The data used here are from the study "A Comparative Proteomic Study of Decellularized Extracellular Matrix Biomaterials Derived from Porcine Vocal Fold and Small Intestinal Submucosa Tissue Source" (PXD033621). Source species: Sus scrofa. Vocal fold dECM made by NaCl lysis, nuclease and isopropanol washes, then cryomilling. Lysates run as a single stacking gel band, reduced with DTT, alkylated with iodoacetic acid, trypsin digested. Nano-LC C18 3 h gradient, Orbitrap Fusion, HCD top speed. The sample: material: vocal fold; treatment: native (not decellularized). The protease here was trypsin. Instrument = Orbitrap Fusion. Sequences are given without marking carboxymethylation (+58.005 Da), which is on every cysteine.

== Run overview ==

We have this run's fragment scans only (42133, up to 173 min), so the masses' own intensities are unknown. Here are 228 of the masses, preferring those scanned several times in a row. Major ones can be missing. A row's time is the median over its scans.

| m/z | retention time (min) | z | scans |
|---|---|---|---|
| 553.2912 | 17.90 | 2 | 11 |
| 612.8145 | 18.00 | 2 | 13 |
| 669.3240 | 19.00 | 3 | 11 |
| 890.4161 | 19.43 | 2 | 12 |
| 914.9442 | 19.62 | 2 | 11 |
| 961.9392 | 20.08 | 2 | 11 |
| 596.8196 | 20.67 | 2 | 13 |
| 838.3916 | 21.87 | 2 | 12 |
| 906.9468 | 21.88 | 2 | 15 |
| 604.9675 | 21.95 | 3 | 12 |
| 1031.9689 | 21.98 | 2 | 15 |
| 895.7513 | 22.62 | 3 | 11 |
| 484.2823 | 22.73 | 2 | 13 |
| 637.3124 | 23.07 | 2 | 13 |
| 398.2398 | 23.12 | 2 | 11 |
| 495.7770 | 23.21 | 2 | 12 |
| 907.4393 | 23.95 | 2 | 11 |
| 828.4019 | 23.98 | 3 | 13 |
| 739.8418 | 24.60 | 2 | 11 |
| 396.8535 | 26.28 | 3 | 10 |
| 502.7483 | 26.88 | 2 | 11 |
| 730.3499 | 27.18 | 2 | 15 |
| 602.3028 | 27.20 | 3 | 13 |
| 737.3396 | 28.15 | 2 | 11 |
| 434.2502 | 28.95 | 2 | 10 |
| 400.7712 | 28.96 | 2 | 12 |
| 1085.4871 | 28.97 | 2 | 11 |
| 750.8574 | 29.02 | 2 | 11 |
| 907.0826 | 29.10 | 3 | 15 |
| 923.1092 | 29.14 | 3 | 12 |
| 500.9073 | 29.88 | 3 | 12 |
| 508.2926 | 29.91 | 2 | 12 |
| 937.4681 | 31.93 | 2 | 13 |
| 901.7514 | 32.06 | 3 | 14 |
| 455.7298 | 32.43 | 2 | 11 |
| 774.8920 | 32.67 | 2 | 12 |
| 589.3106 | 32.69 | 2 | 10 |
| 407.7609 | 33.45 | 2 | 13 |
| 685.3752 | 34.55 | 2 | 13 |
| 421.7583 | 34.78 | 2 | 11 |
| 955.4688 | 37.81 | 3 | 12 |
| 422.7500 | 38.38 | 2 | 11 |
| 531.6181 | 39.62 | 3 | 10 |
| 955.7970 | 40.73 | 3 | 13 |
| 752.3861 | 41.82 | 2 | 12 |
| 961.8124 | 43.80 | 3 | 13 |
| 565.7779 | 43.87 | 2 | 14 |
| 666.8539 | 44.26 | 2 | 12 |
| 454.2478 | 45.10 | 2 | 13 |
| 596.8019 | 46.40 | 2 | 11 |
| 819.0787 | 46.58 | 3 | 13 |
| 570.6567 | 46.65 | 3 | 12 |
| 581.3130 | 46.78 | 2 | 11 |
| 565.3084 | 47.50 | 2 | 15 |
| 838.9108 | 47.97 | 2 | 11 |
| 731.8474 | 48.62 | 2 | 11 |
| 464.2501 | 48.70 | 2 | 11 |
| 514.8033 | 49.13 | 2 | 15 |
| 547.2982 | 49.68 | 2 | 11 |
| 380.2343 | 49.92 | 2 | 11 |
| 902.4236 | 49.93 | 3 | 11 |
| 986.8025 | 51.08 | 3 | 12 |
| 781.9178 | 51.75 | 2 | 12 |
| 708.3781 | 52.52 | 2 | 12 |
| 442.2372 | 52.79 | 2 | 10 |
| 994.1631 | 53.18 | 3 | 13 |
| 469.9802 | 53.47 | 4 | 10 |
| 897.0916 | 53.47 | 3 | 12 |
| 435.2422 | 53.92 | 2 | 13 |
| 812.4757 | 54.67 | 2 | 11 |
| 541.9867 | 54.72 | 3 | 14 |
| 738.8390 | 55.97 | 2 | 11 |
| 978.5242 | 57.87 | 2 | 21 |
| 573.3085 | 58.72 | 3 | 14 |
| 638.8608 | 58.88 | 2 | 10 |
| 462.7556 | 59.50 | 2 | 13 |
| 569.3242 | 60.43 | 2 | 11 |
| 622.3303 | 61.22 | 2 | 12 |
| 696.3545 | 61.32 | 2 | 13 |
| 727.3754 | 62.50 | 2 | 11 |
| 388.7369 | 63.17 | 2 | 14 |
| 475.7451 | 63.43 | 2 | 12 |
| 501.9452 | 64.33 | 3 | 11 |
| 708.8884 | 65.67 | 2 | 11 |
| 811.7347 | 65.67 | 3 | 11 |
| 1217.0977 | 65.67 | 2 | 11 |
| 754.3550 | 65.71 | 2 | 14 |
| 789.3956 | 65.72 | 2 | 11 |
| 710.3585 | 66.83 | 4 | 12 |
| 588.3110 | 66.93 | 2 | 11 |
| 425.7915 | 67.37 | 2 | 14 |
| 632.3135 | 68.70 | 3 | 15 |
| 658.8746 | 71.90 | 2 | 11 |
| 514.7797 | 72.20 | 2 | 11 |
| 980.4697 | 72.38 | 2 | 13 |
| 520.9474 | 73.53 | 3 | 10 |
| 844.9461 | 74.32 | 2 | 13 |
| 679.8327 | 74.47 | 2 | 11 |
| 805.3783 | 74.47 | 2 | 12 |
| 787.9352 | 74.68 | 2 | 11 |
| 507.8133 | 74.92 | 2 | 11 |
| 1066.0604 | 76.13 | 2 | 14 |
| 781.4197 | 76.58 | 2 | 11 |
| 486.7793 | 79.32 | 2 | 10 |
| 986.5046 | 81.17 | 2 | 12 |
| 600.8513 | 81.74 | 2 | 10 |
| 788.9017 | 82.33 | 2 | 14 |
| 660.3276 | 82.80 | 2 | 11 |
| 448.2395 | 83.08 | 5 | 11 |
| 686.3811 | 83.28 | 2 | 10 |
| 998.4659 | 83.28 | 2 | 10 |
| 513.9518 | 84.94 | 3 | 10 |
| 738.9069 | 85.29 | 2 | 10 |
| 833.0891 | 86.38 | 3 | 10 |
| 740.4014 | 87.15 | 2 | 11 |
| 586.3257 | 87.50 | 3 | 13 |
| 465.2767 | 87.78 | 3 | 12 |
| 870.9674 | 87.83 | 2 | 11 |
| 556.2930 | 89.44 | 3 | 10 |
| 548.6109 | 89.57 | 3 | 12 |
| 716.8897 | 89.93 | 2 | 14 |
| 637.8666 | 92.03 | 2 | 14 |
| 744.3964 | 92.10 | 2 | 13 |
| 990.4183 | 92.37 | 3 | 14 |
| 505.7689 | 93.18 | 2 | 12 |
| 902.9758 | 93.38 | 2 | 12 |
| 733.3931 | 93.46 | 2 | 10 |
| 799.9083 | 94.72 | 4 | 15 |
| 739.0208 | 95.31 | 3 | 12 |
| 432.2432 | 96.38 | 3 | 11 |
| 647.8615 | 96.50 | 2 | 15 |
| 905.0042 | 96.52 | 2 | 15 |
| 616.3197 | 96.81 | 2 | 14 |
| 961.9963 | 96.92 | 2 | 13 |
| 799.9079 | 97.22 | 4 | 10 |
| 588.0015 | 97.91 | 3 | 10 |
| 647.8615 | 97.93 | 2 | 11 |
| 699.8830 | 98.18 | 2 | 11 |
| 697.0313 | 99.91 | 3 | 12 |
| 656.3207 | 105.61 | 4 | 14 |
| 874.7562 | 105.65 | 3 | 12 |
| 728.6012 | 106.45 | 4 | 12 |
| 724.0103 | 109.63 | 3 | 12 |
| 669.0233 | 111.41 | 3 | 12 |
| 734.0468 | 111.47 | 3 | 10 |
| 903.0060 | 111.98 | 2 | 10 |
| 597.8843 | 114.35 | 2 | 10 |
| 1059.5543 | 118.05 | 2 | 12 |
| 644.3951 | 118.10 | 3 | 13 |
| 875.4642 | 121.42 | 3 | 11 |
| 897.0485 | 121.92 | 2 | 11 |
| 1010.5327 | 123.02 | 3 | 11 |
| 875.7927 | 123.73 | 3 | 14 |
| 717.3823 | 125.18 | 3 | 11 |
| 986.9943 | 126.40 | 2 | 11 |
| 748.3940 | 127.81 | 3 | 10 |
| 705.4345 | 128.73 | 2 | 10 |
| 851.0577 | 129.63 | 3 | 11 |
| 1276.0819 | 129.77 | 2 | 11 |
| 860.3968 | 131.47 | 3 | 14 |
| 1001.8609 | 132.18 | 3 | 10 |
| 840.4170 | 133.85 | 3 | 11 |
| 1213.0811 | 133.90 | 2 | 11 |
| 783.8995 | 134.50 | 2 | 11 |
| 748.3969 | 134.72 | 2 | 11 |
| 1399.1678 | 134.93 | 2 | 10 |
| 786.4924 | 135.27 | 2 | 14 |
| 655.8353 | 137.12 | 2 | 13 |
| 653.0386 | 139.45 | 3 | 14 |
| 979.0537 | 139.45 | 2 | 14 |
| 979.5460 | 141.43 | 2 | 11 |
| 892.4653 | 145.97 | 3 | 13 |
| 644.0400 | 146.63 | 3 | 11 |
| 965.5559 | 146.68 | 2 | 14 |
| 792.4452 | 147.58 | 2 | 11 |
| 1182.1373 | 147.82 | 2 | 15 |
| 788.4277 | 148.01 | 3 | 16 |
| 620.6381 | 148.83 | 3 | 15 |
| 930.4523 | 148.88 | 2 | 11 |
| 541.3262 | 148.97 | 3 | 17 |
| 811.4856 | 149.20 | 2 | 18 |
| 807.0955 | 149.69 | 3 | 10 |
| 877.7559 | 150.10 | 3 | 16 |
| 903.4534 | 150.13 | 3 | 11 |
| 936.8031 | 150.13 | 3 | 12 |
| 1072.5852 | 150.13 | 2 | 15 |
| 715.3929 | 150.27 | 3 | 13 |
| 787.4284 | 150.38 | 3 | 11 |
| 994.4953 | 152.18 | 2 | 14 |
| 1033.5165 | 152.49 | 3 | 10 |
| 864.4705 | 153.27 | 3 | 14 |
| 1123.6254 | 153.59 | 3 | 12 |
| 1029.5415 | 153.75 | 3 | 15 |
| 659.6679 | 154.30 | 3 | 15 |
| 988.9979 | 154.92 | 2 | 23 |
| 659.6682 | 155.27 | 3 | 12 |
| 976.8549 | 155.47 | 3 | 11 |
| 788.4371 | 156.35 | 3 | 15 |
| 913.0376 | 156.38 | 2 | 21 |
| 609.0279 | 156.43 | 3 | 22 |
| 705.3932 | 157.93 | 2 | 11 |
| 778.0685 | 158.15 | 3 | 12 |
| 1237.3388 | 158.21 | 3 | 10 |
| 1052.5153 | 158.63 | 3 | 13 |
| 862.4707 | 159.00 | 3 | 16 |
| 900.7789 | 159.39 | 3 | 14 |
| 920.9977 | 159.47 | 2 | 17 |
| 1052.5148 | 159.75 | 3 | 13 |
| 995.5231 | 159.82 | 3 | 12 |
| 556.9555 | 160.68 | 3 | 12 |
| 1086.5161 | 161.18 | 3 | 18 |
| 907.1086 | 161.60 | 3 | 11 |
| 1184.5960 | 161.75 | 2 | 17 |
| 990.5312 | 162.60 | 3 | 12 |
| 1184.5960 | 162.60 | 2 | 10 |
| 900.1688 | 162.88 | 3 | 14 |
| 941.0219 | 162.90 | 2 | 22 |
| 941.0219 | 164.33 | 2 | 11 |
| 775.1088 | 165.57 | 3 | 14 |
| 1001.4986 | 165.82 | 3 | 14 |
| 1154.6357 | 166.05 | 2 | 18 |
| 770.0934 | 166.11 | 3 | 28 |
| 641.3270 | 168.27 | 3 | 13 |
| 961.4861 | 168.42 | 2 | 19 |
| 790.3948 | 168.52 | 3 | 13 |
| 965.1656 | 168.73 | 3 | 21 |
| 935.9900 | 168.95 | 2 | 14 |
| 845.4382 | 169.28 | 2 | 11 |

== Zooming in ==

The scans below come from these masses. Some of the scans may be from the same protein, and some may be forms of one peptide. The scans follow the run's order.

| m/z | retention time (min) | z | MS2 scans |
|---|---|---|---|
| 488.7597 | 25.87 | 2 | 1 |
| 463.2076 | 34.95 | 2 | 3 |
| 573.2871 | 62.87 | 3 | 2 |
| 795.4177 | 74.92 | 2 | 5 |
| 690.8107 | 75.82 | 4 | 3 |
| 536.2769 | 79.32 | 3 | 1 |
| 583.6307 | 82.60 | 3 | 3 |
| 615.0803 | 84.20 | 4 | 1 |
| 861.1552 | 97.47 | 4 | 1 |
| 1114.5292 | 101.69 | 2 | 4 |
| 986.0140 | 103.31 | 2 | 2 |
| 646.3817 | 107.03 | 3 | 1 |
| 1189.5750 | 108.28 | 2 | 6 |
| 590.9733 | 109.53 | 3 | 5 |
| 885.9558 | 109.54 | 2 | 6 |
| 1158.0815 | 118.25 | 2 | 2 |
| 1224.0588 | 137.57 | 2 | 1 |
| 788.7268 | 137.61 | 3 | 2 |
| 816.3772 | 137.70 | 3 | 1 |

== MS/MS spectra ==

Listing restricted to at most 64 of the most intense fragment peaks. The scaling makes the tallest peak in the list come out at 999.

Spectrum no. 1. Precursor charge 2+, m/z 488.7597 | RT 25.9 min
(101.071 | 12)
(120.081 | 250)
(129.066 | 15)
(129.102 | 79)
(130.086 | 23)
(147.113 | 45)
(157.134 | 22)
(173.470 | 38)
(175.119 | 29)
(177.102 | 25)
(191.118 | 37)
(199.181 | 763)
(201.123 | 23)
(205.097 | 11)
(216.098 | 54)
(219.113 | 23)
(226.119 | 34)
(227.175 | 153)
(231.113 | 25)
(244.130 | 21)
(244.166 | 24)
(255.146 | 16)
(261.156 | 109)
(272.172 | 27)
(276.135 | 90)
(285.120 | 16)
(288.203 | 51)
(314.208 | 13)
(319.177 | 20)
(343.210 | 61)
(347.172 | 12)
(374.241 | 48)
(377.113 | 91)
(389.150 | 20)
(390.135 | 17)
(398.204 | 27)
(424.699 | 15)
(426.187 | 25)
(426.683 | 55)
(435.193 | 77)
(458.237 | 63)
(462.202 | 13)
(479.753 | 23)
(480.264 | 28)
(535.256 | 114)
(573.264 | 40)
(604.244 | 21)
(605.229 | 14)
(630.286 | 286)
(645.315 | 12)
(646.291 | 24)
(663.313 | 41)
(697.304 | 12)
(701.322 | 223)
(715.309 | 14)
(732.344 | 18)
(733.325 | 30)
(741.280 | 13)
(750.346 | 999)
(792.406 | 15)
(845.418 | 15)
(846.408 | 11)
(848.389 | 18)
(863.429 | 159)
Peak labels:
- y1 +K, 147.113
- y2 +N, 261.156
- y3 +L, 374.241
- y4 +C, 535.256
- y5 +Q, 663.313
- y6 +S, 750.346
- y7 +I, 863.429
- b2 +II, 227.175
- b3 +S, 314.208
- y1-H2O, 129.102
- y1-NH3, 130.086
- y2-NH3, 244.130
- y5-NH3, 646.291
- y6-NH3, 733.325
- y7-H2O, 845.418
- y7-NH3, 846.408
- a2, 199.181
- precursor-H2O^2+, 479.753
- int IS, 201.123
- int SQ, 216.098
- int SQC, 377.113
- int CLN, 389.150
- imm. Q, 101.071
Proposed peptides:
1. IISQCLNK (0.99)
From: NADH dehydrogenase [ubiquinone] iron-sulfur protein 2, mitochondrial (A0A480XQH6)

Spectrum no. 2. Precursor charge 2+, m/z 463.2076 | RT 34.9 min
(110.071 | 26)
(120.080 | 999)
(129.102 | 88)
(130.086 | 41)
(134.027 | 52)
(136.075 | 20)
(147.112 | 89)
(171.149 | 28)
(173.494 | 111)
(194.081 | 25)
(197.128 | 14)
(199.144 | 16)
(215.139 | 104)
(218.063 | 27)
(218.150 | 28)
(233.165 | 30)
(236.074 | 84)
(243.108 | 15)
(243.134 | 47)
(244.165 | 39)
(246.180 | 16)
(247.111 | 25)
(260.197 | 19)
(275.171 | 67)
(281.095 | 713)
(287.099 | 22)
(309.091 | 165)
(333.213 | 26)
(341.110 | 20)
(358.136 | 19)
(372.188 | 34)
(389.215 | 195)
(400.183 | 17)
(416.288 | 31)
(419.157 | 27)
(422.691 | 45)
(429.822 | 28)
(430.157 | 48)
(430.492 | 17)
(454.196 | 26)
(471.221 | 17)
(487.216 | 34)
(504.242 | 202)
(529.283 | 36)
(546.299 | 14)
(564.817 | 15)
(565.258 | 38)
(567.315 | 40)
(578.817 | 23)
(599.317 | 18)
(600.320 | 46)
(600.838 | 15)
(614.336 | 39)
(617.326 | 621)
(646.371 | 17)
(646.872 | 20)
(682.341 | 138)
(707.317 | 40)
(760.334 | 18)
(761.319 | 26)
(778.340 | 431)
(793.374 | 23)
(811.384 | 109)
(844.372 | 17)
Peak labels:
- y1 +K, 147.112
- y2 +A, 218.150
- y3 +G, 275.171
- y4 +N, 389.215
- y5 +D, 504.242
- y6 +L, 617.326
- y7 +C, 778.340
- b2 +FC, 309.091
- y1-H2O, 129.102
- y1-NH3, 130.086
- y4-NH3, 372.188
- y5-NH3, 487.216
- y6-H2O, 599.317
- y7-H2O, 760.334
- y7-NH3, 761.319
- a2, 281.095
- int NGA, 243.108
- int DNG, 287.099
- int DNGA, 358.136
- int LDNG, 400.183
- imm. F, 120.080
Proposed peptides:
1. FCLDNGAK (0.99)
From: Phosphoglycerate kinase 1 (PGK1, Q7SIB7)

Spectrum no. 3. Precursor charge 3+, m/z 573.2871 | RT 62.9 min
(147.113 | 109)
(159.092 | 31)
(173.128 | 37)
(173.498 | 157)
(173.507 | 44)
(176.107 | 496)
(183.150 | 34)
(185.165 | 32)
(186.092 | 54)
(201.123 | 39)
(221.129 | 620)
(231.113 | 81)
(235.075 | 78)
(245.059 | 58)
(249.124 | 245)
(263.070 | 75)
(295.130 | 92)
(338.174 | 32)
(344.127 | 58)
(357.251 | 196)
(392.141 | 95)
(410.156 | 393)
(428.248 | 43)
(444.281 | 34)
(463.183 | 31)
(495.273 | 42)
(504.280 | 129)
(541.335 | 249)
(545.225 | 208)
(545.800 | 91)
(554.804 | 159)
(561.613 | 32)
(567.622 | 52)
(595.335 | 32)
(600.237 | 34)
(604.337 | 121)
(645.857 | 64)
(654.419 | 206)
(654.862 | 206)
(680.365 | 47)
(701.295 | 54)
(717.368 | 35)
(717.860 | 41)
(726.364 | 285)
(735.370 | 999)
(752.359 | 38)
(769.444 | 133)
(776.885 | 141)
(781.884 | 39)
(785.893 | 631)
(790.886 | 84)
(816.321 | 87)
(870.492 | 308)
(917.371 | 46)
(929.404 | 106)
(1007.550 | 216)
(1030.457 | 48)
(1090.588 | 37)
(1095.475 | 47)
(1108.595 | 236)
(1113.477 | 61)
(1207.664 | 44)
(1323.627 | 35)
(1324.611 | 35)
Peak labels:
- y1 +K, 147.113
- y3 +PL, 357.251
- y4 +S, 444.281
- y5 +P, 541.335
- y6 +L, 654.419
- y7 +D, 769.444
- y8 +T, 870.492
- y9 +H, 1007.550
- y9^2+, 504.280
- y10 +T, 1108.595
- y10^2+, 554.804
- y11 +V, 1207.664
- y11^2+, 604.337
- y12^2+ +T, 654.862
- y13^2+ +C, 735.370
- y14^2+ +T, 785.893
- b2 +FT, 249.124
- y9-H2O^2+, 495.273
- y10-H2O, 1090.588
- y10-H2O^2+, 545.800
- y11-H2O^2+, 595.335
- y12-H2O^2+, 645.857
- y13-H2O^2+, 726.364
- y14-H2O^2+, 776.885
- b2-H2O, 231.113
- a2, 221.129
- int TV-CO, 173.128
- int TV, 201.123
- int TC-CO, 235.075
- int TC-H2O, 245.059
- int TC, 263.070
- int TCTV, 463.183
Proposed peptides:
1. FTCTVTHTDLPSPLK (0.99)
From: Ig mu chain C region (A0A8D0SB03)

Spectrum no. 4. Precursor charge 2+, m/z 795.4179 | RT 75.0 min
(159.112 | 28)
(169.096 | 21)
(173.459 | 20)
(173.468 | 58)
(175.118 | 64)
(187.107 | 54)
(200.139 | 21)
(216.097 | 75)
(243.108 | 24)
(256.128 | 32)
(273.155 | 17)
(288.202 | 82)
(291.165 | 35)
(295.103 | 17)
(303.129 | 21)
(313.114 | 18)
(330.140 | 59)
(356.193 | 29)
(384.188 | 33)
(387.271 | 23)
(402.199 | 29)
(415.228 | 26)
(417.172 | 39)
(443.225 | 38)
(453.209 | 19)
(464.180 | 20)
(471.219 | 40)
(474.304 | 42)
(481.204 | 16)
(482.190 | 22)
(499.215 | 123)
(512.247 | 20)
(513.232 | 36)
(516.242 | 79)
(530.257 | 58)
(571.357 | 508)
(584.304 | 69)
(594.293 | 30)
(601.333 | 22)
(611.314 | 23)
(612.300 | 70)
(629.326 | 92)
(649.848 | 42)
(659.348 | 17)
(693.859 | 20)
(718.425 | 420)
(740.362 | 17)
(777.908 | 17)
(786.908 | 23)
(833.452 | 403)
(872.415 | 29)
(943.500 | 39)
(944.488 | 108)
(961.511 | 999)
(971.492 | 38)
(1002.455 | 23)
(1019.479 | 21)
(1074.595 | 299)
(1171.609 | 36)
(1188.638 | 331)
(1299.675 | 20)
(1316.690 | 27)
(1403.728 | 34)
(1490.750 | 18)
Peak labels:
- y1 +R, 175.118
- y2 +L, 288.202
- y3 +V, 387.271
- y4 +S, 474.304
- y5 +P, 571.357
- y6 +F, 718.425
- y7 +D, 833.452
- y8 +Q, 961.511
- y9 +I, 1074.595
- y10 +N, 1188.638
- y11 +Q, 1316.690
- y12 +S, 1403.728
- y13 +S, 1490.750
- b2 +VS, 187.107
- b4 +SQ, 402.199
- b5 +N, 516.242
- b6 +I, 629.326
- b8 +QD, 872.415
- b9 +F, 1019.479
- y8-H2O, 943.500
- y8-NH3, 944.488
- y10-NH3, 1171.609
- y11-NH3, 1299.675
- y11-H2O^2+, 649.848
- y12-NH3^2+, 693.859
- b2-H2O, 169.096
- b3-H2O, 256.128
- b4-H2O, 384.188
- b5-NH3, 499.215
- b6-H2O, 611.314
- b6-NH3, 612.300
- b7-NH3, 740.362
- b9-NH3, 1002.455
- a2, 159.112
- a6, 601.333
- precursor-NH3^2+, 786.908
- int SQ, 216.097
- int QN, 243.108
- int SSQ, 303.129
- int SQN, 330.140
- int QNI, 356.193
- int SSQN, 417.172
- int SQNI, 443.225
- int NIQD, 471.219
Proposed peptides:
1. VSSQNIQDFPSVLR (0.99)
From: Ig mu chain C region (A0A8D0SB03)

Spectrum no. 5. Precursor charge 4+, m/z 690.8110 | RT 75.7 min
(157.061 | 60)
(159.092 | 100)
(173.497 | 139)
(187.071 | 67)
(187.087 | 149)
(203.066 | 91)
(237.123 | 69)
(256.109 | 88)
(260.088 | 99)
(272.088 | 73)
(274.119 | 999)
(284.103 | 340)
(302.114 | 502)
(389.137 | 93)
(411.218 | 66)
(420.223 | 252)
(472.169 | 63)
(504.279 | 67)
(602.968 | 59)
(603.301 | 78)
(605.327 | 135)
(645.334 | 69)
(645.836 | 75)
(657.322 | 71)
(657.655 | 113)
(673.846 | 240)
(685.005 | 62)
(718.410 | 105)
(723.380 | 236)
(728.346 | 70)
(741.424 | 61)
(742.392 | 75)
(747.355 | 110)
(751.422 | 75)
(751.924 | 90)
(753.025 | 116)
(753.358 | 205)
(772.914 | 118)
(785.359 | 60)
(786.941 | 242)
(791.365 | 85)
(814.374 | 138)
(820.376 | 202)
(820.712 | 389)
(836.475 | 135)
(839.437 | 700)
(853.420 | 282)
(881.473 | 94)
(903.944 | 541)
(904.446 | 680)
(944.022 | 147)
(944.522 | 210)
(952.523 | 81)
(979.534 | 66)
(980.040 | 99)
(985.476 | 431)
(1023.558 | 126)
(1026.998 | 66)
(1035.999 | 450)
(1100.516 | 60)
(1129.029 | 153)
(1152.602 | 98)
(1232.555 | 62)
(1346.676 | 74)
Peak labels:
- y4, 504.279
- y5 +T, 605.327
- y6 +H, 742.392
- y7 +P, 839.437
- y7^2+, 420.223
- y8 +L, 952.523
- y9 +A, 1023.558
- y10 +E, 1152.602
- y11^2+ +H, 645.334
- y12 +G, 1346.676
- y12^2+, 673.846
- y13^2+ +V, 723.380
- y14^2+ +V, 772.914
- y15^2+ +C, 853.420
- y16^2+ +T, 903.944
- y16^3+, 602.968
- y17^2+ +Y, 985.476
- y17^3+, 657.322
- y18^2+ +T, 1035.999
- y19^2+ +E, 1100.516
- y20^2+ +G, 1129.029
- y20^3+, 753.025
- y21^3+ +D, 791.365
- y22^3+ +S, 820.376
- b2 +DW, 302.114
- y7-H2O^2+, 411.218
- y18-H2O^2+, 1026.998
- b2-H2O, 284.103
- a2, 274.119
- int GE, 187.071
- int SD, 203.066
- int SDG, 260.088
- imm. W, 159.092
- y16^3+ isotope, 603.301
- y11^2+ isotope, 645.836
- y17^3+ isotope, 657.655
- y20^3+ isotope, 753.358
- y22^3+ isotope, 820.712
- y16^2+ isotope, 904.446
Proposed peptides:
1. DWSDGETYTCVVGHEALPHTVTER (0.99)
From: Ig mu chain C region (A0A8D0SB03)

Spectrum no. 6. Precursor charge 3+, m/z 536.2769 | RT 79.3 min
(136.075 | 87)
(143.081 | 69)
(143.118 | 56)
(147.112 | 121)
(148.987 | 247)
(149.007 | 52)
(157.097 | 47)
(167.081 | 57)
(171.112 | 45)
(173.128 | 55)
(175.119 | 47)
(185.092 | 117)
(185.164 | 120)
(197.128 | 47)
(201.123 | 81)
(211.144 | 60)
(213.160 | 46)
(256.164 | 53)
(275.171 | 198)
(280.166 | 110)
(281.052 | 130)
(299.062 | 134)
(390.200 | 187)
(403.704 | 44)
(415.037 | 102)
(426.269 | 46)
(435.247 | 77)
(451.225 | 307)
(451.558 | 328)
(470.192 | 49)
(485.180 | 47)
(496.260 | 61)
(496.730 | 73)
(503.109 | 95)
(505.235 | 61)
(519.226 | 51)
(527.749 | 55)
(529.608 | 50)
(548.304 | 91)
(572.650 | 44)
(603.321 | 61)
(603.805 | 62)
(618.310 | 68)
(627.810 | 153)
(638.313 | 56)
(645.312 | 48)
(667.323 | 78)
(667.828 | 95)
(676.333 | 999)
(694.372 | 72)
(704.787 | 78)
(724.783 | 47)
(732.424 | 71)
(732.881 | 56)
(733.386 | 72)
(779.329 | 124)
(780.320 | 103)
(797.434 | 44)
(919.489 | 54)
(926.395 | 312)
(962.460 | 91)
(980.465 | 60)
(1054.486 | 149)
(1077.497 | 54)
Peak labels:
- y1 +K, 147.112
- y3 +GA, 275.171
- y4 +N[Deamidated], 390.200
- y5 +D, 505.235
- y6 +L, 618.310
- y7 +C, 779.329
- y8 +F, 926.395
- y9 +K, 1054.486
- y9^2+, 527.749
- y11^2+ +SI, 627.810
- y12^2+ +P, 676.333
- y12^3+, 451.225
- y13^2+ +I, 732.881
- b2 +AA, 143.081
- b3 +I, 256.164
- y2-NH3, 201.123
- y9-NH3^2+, 519.226
- y12-H2O^2+, 667.323
- y12-NH3^2+, 667.828
- int PS-CO, 157.097
- int PS-H2O, 167.081
- int PS, 185.092
- int IP, 211.144
- int PSIK, 426.269
- y12^3+ isotope, 451.558
- y13^2+ isotope, 733.386
Proposed peptides:
1. AAIPSIKFCLDN[Deamidated]GAK (0.99)
From: Phosphoglycerate kinase 1 (PGK1, Q7SIB7)

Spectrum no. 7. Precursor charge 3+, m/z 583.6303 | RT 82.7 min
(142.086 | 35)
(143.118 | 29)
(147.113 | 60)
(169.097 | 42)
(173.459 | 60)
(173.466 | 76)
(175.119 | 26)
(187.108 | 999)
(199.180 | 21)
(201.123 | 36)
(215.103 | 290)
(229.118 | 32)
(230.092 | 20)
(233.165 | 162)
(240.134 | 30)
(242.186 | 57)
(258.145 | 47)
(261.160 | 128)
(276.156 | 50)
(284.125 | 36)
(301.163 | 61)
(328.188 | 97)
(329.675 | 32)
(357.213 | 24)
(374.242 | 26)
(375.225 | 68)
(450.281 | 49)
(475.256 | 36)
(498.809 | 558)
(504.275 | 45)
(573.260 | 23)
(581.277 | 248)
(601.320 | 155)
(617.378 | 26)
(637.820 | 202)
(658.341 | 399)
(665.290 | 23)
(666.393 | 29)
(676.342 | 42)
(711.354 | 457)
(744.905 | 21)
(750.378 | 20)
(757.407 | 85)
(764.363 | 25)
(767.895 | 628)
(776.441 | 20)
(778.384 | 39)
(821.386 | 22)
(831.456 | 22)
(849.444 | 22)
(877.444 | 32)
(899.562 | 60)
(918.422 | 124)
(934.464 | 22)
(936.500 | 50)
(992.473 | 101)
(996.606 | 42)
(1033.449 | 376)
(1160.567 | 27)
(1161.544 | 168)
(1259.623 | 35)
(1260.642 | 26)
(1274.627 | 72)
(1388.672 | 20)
Peak labels:
- y1 +K, 147.113
- y2 +E, 276.156
- y3 +V, 375.225
- y5 +PE, 601.320
- y5^2+, 301.163
- y6 +G, 658.341
- y6^2+, 329.675
- y7 +V, 757.407
- y8 +C, 918.422
- y9 +D, 1033.449
- y10 +K, 1161.544
- y10^2+, 581.277
- y11 +L, 1274.627
- y11^2+, 637.820
- y12^2+ +F, 711.354
- y13^2+ +L, 767.895
- b2 +DV, 215.103
- b3 +L, 328.188
- b4 +F, 475.256
- b7 +LKD, 831.456
- b8 +C, 992.473
- y2-H2O, 258.145
- y3-H2O, 357.213
- a2, 187.108
- int EV-CO, 201.123
- int EV, 229.118
- int LF-CO, 233.165
- int LK, 242.186
- int LF, 261.160
- int GPE, 284.125
- int LFL, 374.242
Proposed peptides:
1. DVLFLKDCVGPEVEK (0.99)
From: Phosphoglycerate kinase 1 (PGK1, Q7SIB7)

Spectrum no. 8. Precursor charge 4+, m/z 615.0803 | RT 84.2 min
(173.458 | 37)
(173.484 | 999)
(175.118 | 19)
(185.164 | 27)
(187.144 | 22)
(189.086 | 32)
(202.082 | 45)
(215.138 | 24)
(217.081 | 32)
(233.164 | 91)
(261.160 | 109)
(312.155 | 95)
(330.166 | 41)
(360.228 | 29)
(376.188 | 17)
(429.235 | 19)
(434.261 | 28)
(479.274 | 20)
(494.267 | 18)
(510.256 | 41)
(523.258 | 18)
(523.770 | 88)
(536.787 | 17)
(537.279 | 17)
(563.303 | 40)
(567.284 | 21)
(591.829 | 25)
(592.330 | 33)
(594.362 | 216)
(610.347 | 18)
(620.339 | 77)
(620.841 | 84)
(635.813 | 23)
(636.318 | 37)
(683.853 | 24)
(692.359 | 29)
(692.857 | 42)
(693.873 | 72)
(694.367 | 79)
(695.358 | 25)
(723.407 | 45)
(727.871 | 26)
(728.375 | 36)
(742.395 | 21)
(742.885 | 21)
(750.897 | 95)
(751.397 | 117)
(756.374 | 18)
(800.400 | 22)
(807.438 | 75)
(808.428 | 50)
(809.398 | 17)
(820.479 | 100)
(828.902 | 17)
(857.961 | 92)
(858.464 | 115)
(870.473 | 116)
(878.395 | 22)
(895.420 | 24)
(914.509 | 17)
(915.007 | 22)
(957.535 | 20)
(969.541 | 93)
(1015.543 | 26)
Peak labels:
- y1 +R, 175.118
- y8, 820.479
- y9^2+ +H, 479.274
- y11^2+ +PQ, 591.829
- y12^2+ +G, 620.339
- y13^2+ +F, 693.873
- y14^2+ +N, 750.897
- y15^2+ +L, 807.438
- y16^2+ +T, 857.961
- y17^2+ +L, 914.509
- b2 +DT, 217.081
- b3 +L, 330.166
- b4 +V, 429.235
- b9, 957.535
- b3-H2O, 312.155
- a2, 189.086
- y11^2+ isotope, 592.330
- y12^2+ isotope, 620.841
- y14^2+ isotope, 751.397
- y16^2+ isotope, 858.464
- y17^2+ isotope, 915.007
Proposed peptides:
1. DTLVSNLTLNFGPQHPAAHGVLR (0.99)
From: NADH dehydrogenase [ubiquinone] iron-sulfur protein 2, mitochondrial (A0A480XQH6)

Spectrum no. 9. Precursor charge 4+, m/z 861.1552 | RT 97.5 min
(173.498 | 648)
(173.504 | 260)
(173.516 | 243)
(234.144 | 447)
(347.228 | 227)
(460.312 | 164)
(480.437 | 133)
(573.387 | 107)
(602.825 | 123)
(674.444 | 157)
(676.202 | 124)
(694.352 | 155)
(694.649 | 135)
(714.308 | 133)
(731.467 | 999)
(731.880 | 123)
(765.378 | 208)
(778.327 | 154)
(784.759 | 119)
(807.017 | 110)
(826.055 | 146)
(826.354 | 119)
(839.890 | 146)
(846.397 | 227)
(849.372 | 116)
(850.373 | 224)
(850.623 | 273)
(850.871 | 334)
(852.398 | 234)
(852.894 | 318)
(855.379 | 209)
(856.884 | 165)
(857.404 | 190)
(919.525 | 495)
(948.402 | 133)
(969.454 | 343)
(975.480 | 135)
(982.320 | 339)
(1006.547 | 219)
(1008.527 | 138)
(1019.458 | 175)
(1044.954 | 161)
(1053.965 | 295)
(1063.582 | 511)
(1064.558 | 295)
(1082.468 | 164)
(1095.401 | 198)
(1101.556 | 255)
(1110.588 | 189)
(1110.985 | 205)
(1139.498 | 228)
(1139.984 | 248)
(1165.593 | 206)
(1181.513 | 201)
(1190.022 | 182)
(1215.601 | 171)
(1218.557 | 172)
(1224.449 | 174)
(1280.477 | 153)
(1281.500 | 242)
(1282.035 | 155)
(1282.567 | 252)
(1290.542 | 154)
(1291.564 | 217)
Peak labels:
- y2 +SK, 234.144
- y3 +I, 347.228
- y4 +L, 460.312
- y5 +L, 573.387
- y6 +T, 674.444
- y7 +G, 731.467
- y9 +GM, 919.525
- y10 +S, 1006.547
- y11 +G, 1063.582
- b8, 982.320
- b9 +L, 1095.401
- b11 +QG, 1280.477
- b18^2+, 1053.965
- b19^2+ +G, 1082.468
- b20^2+ +G, 1110.985
- b21^2+ +G, 1139.498
- b22^2+ +T, 1190.022
- b25^2+ +GSG, 1290.542
- y13-NH3^2+, 602.825
- y23-NH3^2+, 1101.556
- y24-NH3^2+, 1165.593
- b18-H2O^2+, 1044.954
- b22-NH3^2+, 1181.513
- b25-NH3^2+, 1282.035
- precursor-NH3^4+, 856.884
Proposed peptides:
1. KEAESCDCLQGFQLTHSLGGGTGSGMGTLLISK (0.99)
From: Tubulin beta chain (TUBB, Q767L7)

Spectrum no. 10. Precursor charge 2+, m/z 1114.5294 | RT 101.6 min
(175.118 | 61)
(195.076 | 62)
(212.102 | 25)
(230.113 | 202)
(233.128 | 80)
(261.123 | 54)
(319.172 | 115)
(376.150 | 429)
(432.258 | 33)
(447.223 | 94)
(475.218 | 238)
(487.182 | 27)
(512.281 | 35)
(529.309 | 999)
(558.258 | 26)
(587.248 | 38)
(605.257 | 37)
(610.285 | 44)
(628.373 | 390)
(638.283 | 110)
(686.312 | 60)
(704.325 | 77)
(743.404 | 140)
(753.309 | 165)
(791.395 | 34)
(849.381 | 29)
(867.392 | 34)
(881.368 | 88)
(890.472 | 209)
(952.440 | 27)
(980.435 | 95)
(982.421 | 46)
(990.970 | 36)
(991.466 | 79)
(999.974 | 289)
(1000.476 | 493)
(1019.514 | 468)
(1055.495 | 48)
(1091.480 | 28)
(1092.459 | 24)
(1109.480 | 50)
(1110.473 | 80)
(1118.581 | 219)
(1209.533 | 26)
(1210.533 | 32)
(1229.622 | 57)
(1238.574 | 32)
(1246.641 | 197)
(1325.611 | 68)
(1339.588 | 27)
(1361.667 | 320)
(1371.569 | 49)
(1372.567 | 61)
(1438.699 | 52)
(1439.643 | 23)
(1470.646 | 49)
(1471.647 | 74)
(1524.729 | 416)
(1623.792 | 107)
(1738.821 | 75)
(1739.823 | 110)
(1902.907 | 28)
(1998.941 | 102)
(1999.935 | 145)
Peak labels:
- y1 +R, 175.118
- y3 +GS, 319.172
- y4 +I, 432.258
- y5 +P, 529.309
- y6 +V, 628.373
- y7 +D, 743.404
- y8 +F, 890.472
- y9 +E, 1019.514
- y10 +V, 1118.581
- y11 +Q, 1246.641
- y12 +D, 1361.667
- y13 +Y, 1524.729
- y14 +V, 1623.792
- y15 +D, 1738.821
- y17 +PY, 1998.941
- y17^2+, 999.974
- b2 +TQ, 230.113
- b5 +PYD, 605.257
- b6 +V, 704.325
- b7 +Y, 867.392
- b8 +D, 982.421
- b9 +Q, 1110.473
- b10 +V, 1209.533
- y5-NH3, 512.281
- y11-NH3, 1229.622
- y17-H2O^2+, 990.970
- y17-NH3^2+, 991.466
- y18-NH3^2+, 1055.495
- b2-H2O, 212.102
- b5-H2O, 587.248
- b6-H2O, 686.312
- b7-H2O, 849.381
- b9-H2O, 1092.459
- int PY-CO, 233.128
- int PY, 261.123
- int PYD, 376.150
- int PYDV, 475.218
- int PYDVY, 638.283
- int PYDVYD, 753.309
- y17^2+ isotope, 1000.476
- b10 isotope, 1210.533
- y15 isotope, 1739.823
- y17 isotope, 1999.935
Proposed peptides:
1. TQPYDVYDQVEFDVPIGSR (0.99)
From: NADH dehydrogenase [ubiquinone] iron-sulfur protein 2, mitochondrial (A0A480XQH6)

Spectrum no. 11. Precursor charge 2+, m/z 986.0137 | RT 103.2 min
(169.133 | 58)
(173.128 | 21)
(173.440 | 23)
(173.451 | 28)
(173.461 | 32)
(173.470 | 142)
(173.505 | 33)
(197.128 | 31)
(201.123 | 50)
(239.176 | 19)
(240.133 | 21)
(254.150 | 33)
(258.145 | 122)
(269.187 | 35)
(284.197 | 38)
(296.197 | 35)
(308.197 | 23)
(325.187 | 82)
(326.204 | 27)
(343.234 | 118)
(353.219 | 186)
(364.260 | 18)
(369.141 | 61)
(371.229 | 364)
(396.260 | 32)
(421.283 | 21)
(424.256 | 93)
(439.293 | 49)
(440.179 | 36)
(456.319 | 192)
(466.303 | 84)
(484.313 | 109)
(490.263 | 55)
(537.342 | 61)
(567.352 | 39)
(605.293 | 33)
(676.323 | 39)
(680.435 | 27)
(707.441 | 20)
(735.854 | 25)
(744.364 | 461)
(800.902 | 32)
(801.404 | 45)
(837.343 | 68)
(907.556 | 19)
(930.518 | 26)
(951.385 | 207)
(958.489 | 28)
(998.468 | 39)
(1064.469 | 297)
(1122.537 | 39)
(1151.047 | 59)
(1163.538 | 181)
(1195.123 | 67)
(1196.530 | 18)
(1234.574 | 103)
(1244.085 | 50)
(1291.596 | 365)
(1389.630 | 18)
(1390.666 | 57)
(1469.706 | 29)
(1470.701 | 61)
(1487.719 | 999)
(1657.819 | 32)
Peak labels:
- y5, 490.263
- y6 +D, 605.293
- y7 +A, 676.323
- y8 +C, 837.343
- y9 +N, 951.385
- y10 +I, 1064.469
- y11 +V, 1163.538
- y12 +A, 1234.574
- y13 +G, 1291.596
- y14 +V, 1390.666
- y15 +P, 1487.719
- y15^2+, 744.364
- y16^2+ +L, 800.902
- y17 +G, 1657.819
- b2 +IS, 201.123
- b4 +LG, 371.229
- b5 +L, 484.313
- b7 +PV, 680.435
- b10 +GAV, 907.556
- y3-NH3, 258.145
- y15-H2O, 1469.706
- y15-NH3, 1470.701
- y15-NH3^2+, 735.854
- b3-H2O, 296.197
- b4-H2O, 353.219
- b5-H2O, 466.303
- a2, 173.128
- a4, 343.234
- a5, 456.319
- int PV-CO, 169.133
- int PV, 197.128
- int PVG, 254.150
- int LGL, 284.197
- int PVGA, 325.187
- int PVGAV, 424.256
- int PVGAVI, 537.342
- y16^2+ isotope, 801.404
Proposed peptides:
1. ISLGLPVGAVINCADNTGAK (0.99)
From: Large ribosomal subunit protein uL14 (RPL23, P62831)

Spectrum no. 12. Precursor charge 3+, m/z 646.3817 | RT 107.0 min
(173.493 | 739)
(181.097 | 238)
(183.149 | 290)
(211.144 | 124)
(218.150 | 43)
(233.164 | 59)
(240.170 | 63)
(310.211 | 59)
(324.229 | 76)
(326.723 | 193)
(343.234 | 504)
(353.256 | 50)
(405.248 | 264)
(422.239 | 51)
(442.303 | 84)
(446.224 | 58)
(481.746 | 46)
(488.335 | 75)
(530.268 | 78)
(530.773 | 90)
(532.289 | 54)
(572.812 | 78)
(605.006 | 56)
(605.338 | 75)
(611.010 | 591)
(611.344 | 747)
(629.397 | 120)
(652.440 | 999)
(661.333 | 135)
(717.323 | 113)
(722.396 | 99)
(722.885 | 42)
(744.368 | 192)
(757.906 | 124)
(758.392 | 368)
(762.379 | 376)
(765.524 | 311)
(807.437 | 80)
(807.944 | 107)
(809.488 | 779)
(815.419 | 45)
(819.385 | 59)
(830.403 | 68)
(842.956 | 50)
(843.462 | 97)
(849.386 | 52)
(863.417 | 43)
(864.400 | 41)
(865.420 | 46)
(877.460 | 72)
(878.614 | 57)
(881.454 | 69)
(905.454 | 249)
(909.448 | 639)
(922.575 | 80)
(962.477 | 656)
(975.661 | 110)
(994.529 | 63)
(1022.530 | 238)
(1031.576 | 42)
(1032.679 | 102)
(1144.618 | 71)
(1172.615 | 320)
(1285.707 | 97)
Peak labels:
- y3 +PVK, 343.234
- y4 +V, 442.303
- y6 +PI, 652.440
- y6^2+, 326.723
- y7 +L, 765.524
- y8 +I, 878.614
- y9 +P, 975.661
- y9^2+, 488.335
- y10 +G, 1032.679
- b6, 758.392
- b7 +F, 905.454
- b8 +G, 962.477
- b8^2+, 481.746
- b9^2+ +P, 530.268
- b10 +I, 1172.615
- b11 +L, 1285.707
- a7, 877.460
- a10, 1144.618
- int PIV, 310.211
- int PIL, 324.229
- b9^2+ isotope, 530.773
Proposed peptides:
1. VMREEIFGPILPIVPVK (0.99)
From: Aldehyde dehydrogenase family 3 member A2 (A0A8D1AWL6)

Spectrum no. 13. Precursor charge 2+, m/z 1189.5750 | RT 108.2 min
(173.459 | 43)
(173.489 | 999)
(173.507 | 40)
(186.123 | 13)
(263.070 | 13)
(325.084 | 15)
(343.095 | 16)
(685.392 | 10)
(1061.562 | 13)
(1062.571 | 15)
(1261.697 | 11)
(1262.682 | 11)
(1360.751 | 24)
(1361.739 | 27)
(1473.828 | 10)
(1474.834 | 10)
Peak labels:
- y2 +CY, 343.095
- b7, 685.392
- b10 +YNV, 1061.562
- b12 +SL, 1261.697
- b13 +V, 1360.751
- b14 +L, 1473.828
- y2-H2O, 325.084
- b10 isotope, 1062.571
- b14 isotope, 1474.834
Proposed peptides:
1. STGKPTLYNVSLVLSDTASTCY (0.90)
From: Ig mu chain C region (A0A8D0SB03)

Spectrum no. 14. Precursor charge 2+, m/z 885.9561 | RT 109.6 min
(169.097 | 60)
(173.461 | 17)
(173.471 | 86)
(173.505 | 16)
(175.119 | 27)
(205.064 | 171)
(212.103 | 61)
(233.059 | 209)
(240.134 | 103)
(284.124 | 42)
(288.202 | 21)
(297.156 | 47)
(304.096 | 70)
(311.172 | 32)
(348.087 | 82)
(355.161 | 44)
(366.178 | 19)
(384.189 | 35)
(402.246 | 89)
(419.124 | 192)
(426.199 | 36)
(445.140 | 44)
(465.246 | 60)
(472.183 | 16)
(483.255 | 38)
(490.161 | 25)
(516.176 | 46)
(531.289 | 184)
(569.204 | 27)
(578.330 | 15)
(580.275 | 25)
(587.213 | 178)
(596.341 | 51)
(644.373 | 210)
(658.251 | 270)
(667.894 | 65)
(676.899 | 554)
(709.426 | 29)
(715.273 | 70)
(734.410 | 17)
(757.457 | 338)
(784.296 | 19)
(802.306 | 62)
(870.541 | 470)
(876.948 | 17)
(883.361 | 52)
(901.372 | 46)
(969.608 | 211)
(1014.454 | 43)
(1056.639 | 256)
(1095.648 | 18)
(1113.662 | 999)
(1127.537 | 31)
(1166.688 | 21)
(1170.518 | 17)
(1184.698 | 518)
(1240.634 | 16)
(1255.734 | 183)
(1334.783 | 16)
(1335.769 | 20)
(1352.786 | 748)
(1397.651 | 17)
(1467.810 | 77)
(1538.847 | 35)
Peak labels:
- y1 +R, 175.119
- y2 +L, 288.202
- y3 +N, 402.246
- y4 +E, 531.289
- y5 +L, 644.373
- y6 +L, 757.457
- y7 +I, 870.541
- y8 +V, 969.608
- y9 +S, 1056.639
- y10 +G, 1113.662
- y11 +A, 1184.698
- y12 +A, 1255.734
- y13 +P, 1352.786
- y13^2+, 676.899
- y14 +D, 1467.810
- y14^2+, 734.410
- y15 +A, 1538.847
- b2 +AC, 233.059
- b3 +A, 304.096
- b4 +D, 419.124
- b5 +P, 516.176
- b6 +A, 587.213
- b7 +A, 658.251
- b8 +G, 715.273
- b9 +S, 802.306
- b10 +V, 901.372
- b11 +I, 1014.454
- b12 +L, 1127.537
- b13 +L, 1240.634
- y10-H2O, 1095.648
- y11-H2O, 1166.688
- y13-H2O, 1334.783
- y13-NH3, 1335.769
- y13-H2O^2+, 667.894
- b6-H2O, 569.204
- b9-H2O, 784.296
- b10-H2O, 883.361
- a2, 205.064
- precursor-H2O^2+, 876.948
- int PA, 169.097
- int PAA, 240.134
- int ADP, 284.124
- int PAAG, 297.156
- int CAD, 348.087
- int ADPA, 355.161
- int PAAGS, 384.189
- int CADP, 445.140
- int PAAGSV, 483.255
Proposed peptides:
1. ACADPAAGSVILLENLR (0.99)
From: Phosphoglycerate kinase 1 (PGK1, Q7SIB7)

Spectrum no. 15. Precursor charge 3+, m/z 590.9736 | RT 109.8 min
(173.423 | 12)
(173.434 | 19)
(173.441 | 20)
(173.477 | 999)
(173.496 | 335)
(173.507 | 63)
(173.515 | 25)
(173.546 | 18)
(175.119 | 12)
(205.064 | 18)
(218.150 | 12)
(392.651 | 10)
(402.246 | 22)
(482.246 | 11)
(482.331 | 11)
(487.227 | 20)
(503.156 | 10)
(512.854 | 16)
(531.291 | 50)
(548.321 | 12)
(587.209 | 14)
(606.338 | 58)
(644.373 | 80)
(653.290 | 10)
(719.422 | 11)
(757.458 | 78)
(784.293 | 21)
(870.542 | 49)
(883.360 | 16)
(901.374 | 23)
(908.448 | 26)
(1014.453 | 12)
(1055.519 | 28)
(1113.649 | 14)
Same neutral mass as scan 14, in a different charge state and at about the same time. Shared peaks include scan 14's b10, b11, y1, y3, y4, y5, y6 and y7.
Peak labels:
- y1 +R, 175.119
- y3 +NL, 402.246
- y4 +E, 531.291
- y5 +L, 644.373
- y6 +L, 757.458
- y7 +I, 870.542
- b6, 587.209
- b10, 901.374
- b11 +I, 1014.453
- b9-H2O, 784.293
- b10-H2O, 883.360
- a2, 205.064
Proposed peptides:
1. ACADPAAGSVILLENLR (0.99)
From: Phosphoglycerate kinase 1 (PGK1, Q7SIB7)

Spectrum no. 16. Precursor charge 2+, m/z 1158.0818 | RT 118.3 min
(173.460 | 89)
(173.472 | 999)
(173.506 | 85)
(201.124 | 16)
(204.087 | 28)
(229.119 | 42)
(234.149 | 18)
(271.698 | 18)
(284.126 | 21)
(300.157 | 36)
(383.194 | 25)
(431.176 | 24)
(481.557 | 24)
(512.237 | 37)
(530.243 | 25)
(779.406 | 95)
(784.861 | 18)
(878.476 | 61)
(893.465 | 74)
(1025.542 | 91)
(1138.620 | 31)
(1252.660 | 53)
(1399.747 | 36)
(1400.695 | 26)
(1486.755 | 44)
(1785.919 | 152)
Peak labels:
- y2 +SK, 234.149
- y7, 779.406
- y8 +V, 878.476
- y9 +F, 1025.542
- y10 +L, 1138.620
- y11 +N, 1252.660
- y12 +F, 1399.747
- y13 +S, 1486.755
- y16 +PTT, 1785.919
- y16^2+, 893.465
- b2 +VE, 229.119
- b3 +A, 300.157
- b5 +TE, 530.243
- b4-H2O, 383.194
- b5-H2O, 512.237
- a2, 201.124
- int EATE, 431.176
Proposed peptides:
1. VEATEPTTSFNLFVGNLNFSK (0.99)
From: Nucleolin (A0A480E602)

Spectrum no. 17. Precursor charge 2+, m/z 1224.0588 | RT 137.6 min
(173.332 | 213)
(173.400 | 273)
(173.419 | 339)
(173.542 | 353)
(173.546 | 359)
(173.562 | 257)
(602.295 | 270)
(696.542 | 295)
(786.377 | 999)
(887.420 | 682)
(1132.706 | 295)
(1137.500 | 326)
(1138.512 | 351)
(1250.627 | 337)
Peak labels:
- y5, 602.295
- y7 +PS, 786.377
- y8 +T, 887.420
- y10 +SY, 1137.500
- y10 isotope, 1138.512
Proposed peptides:
1. FIDVSTLCEMLSYTPSPSQDR (0.60)
From: Mannose-6-phosphate isomerase (A0A8D0U8G3), if the peptide is right

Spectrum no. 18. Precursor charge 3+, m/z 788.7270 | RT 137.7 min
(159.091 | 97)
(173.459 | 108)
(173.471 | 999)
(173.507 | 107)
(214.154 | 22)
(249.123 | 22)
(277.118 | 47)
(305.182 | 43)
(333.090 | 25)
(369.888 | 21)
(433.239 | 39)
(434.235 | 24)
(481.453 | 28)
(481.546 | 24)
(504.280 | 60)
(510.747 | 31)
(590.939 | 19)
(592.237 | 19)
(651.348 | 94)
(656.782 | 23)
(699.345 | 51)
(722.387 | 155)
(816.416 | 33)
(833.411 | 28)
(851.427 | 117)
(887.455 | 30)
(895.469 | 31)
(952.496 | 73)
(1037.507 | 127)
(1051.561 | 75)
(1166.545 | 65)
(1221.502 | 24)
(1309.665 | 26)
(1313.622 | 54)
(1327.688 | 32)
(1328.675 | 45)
Peak labels:
- y3 +GTK, 305.182
- y4 +Q, 433.239
- y5 +A, 504.280
- y6 +F, 651.348
- y7 +A, 722.387
- y8 +E, 851.427
- y9 +W, 1037.507
- y10 +E, 1166.545
- y11 +F, 1313.622
- y15^2+, 833.411
- b6, 699.345
- b8 +PV, 895.469
- b9 +G, 952.496
- b10 +V, 1051.561
- b12 +FE, 1327.688
- y9-NH3^2+, 510.747
- b12-H2O, 1309.665
- a2, 214.154
- int FE-CO, 249.123
- int FE, 277.118
- int FEWE, 592.237
- imm. W, 159.091
Proposed peptides:
1. QIVWN[Deamidated]GPVGVFEWEAFAQGTK (0.90)
2. Q[Deamidated]IVWNGPVGVFEWEAFAQGTK (0.10)
From: Phosphoglycerate kinase 1 (PGK1, Q7SIB7)

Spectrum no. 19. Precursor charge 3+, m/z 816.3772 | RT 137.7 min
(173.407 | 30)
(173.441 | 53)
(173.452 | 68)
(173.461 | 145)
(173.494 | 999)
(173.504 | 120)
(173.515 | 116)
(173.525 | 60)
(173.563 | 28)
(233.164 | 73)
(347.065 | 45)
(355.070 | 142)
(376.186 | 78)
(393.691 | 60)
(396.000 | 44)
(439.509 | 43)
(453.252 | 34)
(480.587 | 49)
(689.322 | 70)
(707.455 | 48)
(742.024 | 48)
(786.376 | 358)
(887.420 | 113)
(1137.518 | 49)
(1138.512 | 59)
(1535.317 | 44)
Peak labels:
- y6, 689.322
- y7 +P, 786.376
- y7^2+, 393.691
- y8 +T, 887.420
- y10 +SY, 1137.518
- b3 +FID, 376.186
- a2, 233.164
- y10 isotope, 1138.512
Proposed peptides:
1. FIDVSTLCEMLSYTPSPSQDR (0.90)
From: Mannose-6-phosphate isomerase (A0A8D0U8G3)

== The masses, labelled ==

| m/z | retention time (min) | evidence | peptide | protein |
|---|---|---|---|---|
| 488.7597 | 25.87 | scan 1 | IISQCLNK | NADH dehydrogenase [ubiquinone] iron-sulfur protein 2, mitochondrial (A0A480XQH6) |
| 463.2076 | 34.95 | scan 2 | FCLDNGAK | PGK1 |
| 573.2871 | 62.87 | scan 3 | FTCTVTHTDLPSPLK | Ig mu chain C region (A0A8D0SB03) |
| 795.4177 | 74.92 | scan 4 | VSSQNIQDFPSVLR | Ig mu chain C region (A0A8D0SB03) |
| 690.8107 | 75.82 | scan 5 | DWSDGETYTCVVGHEALPHTVTER | Ig mu chain C region (A0A8D0SB03) |
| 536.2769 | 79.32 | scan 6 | AAIPSIKFCLDN[Deamidated]GAK | PGK1 |
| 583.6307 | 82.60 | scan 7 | DVLFLKDCVGPEVEK | PGK1 |
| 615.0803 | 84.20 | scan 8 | DTLVSNLTLNFGPQHPAAHGVLR | NADH dehydrogenase [ubiquinone] iron-sulfur protein 2, mitochondrial (A0A480XQH6) |
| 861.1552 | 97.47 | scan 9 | KEAESCDCLQGFQLTHSLGGGTGSGMGTLLISK | TUBB |
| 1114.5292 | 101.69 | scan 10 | TQPYDVYDQVEFDVPIGSR | NADH dehydrogenase [ubiquinone] iron-sulfur protein 2, mitochondrial (A0A480XQH6) |
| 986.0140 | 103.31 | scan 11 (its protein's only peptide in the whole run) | ISLGLPVGAVINCADNTGAK | RPL23 (rests on one peptide) |
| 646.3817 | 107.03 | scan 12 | VMREEIFGPILPIVPVK | Aldehyde dehydrogenase family 3 member A2 (A0A8D1AWL6) |
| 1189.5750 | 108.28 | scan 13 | STGKPTLYNVSLVLSDTASTCY | Ig mu chain C region (A0A8D0SB03) |
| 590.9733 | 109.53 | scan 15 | ACADPAAGSVILLENLR | PGK1 |
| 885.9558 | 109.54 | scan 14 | ACADPAAGSVILLENLR | PGK1 |
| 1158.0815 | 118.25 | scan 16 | VEATEPTTSFNLFVGNLNFSK | Nucleolin (A0A480E602) |
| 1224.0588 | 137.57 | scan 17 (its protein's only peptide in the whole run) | FIDVSTLCEMLSYTPSPSQDR (uncertain) | Mannose-6-phosphate isomerase (A0A8D0U8G3), if the peptide is right (rests on one peptide) |
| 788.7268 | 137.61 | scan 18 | QIVWN[Deamidated]GPVGVFEWEAFAQGTK (site uncertain) | PGK1 |
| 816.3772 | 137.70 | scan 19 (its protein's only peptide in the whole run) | FIDVSTLCEMLSYTPSPSQDR | Mannose-6-phosphate isomerase (A0A8D0U8G3) (rests on one peptide) |

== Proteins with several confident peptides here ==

- Scans 1, 8 and 10: 3 peptides of NADH dehydrogenase [ubiquinone] iron-sulfur protein 2, mitochondrial (A0A480XQH6). These scans cover residues 129-151, 360-378 and 398-405 of its 518 residues.
- Scans 2, 6, 7, 14, 15 and 18: 5 peptides of Phosphoglycerate kinase 1 (PGK1, Q7SIB7). These scans cover residues 42-56, 92-123 and 333-353 of its 417 residues.
- Scans 3, 4, 5 and 13: 4 peptides of Ig mu chain C region (A0A8D0SB03). These scans cover residues 120-133, 372-386, 477-500 and 505-526 of its 526 residues.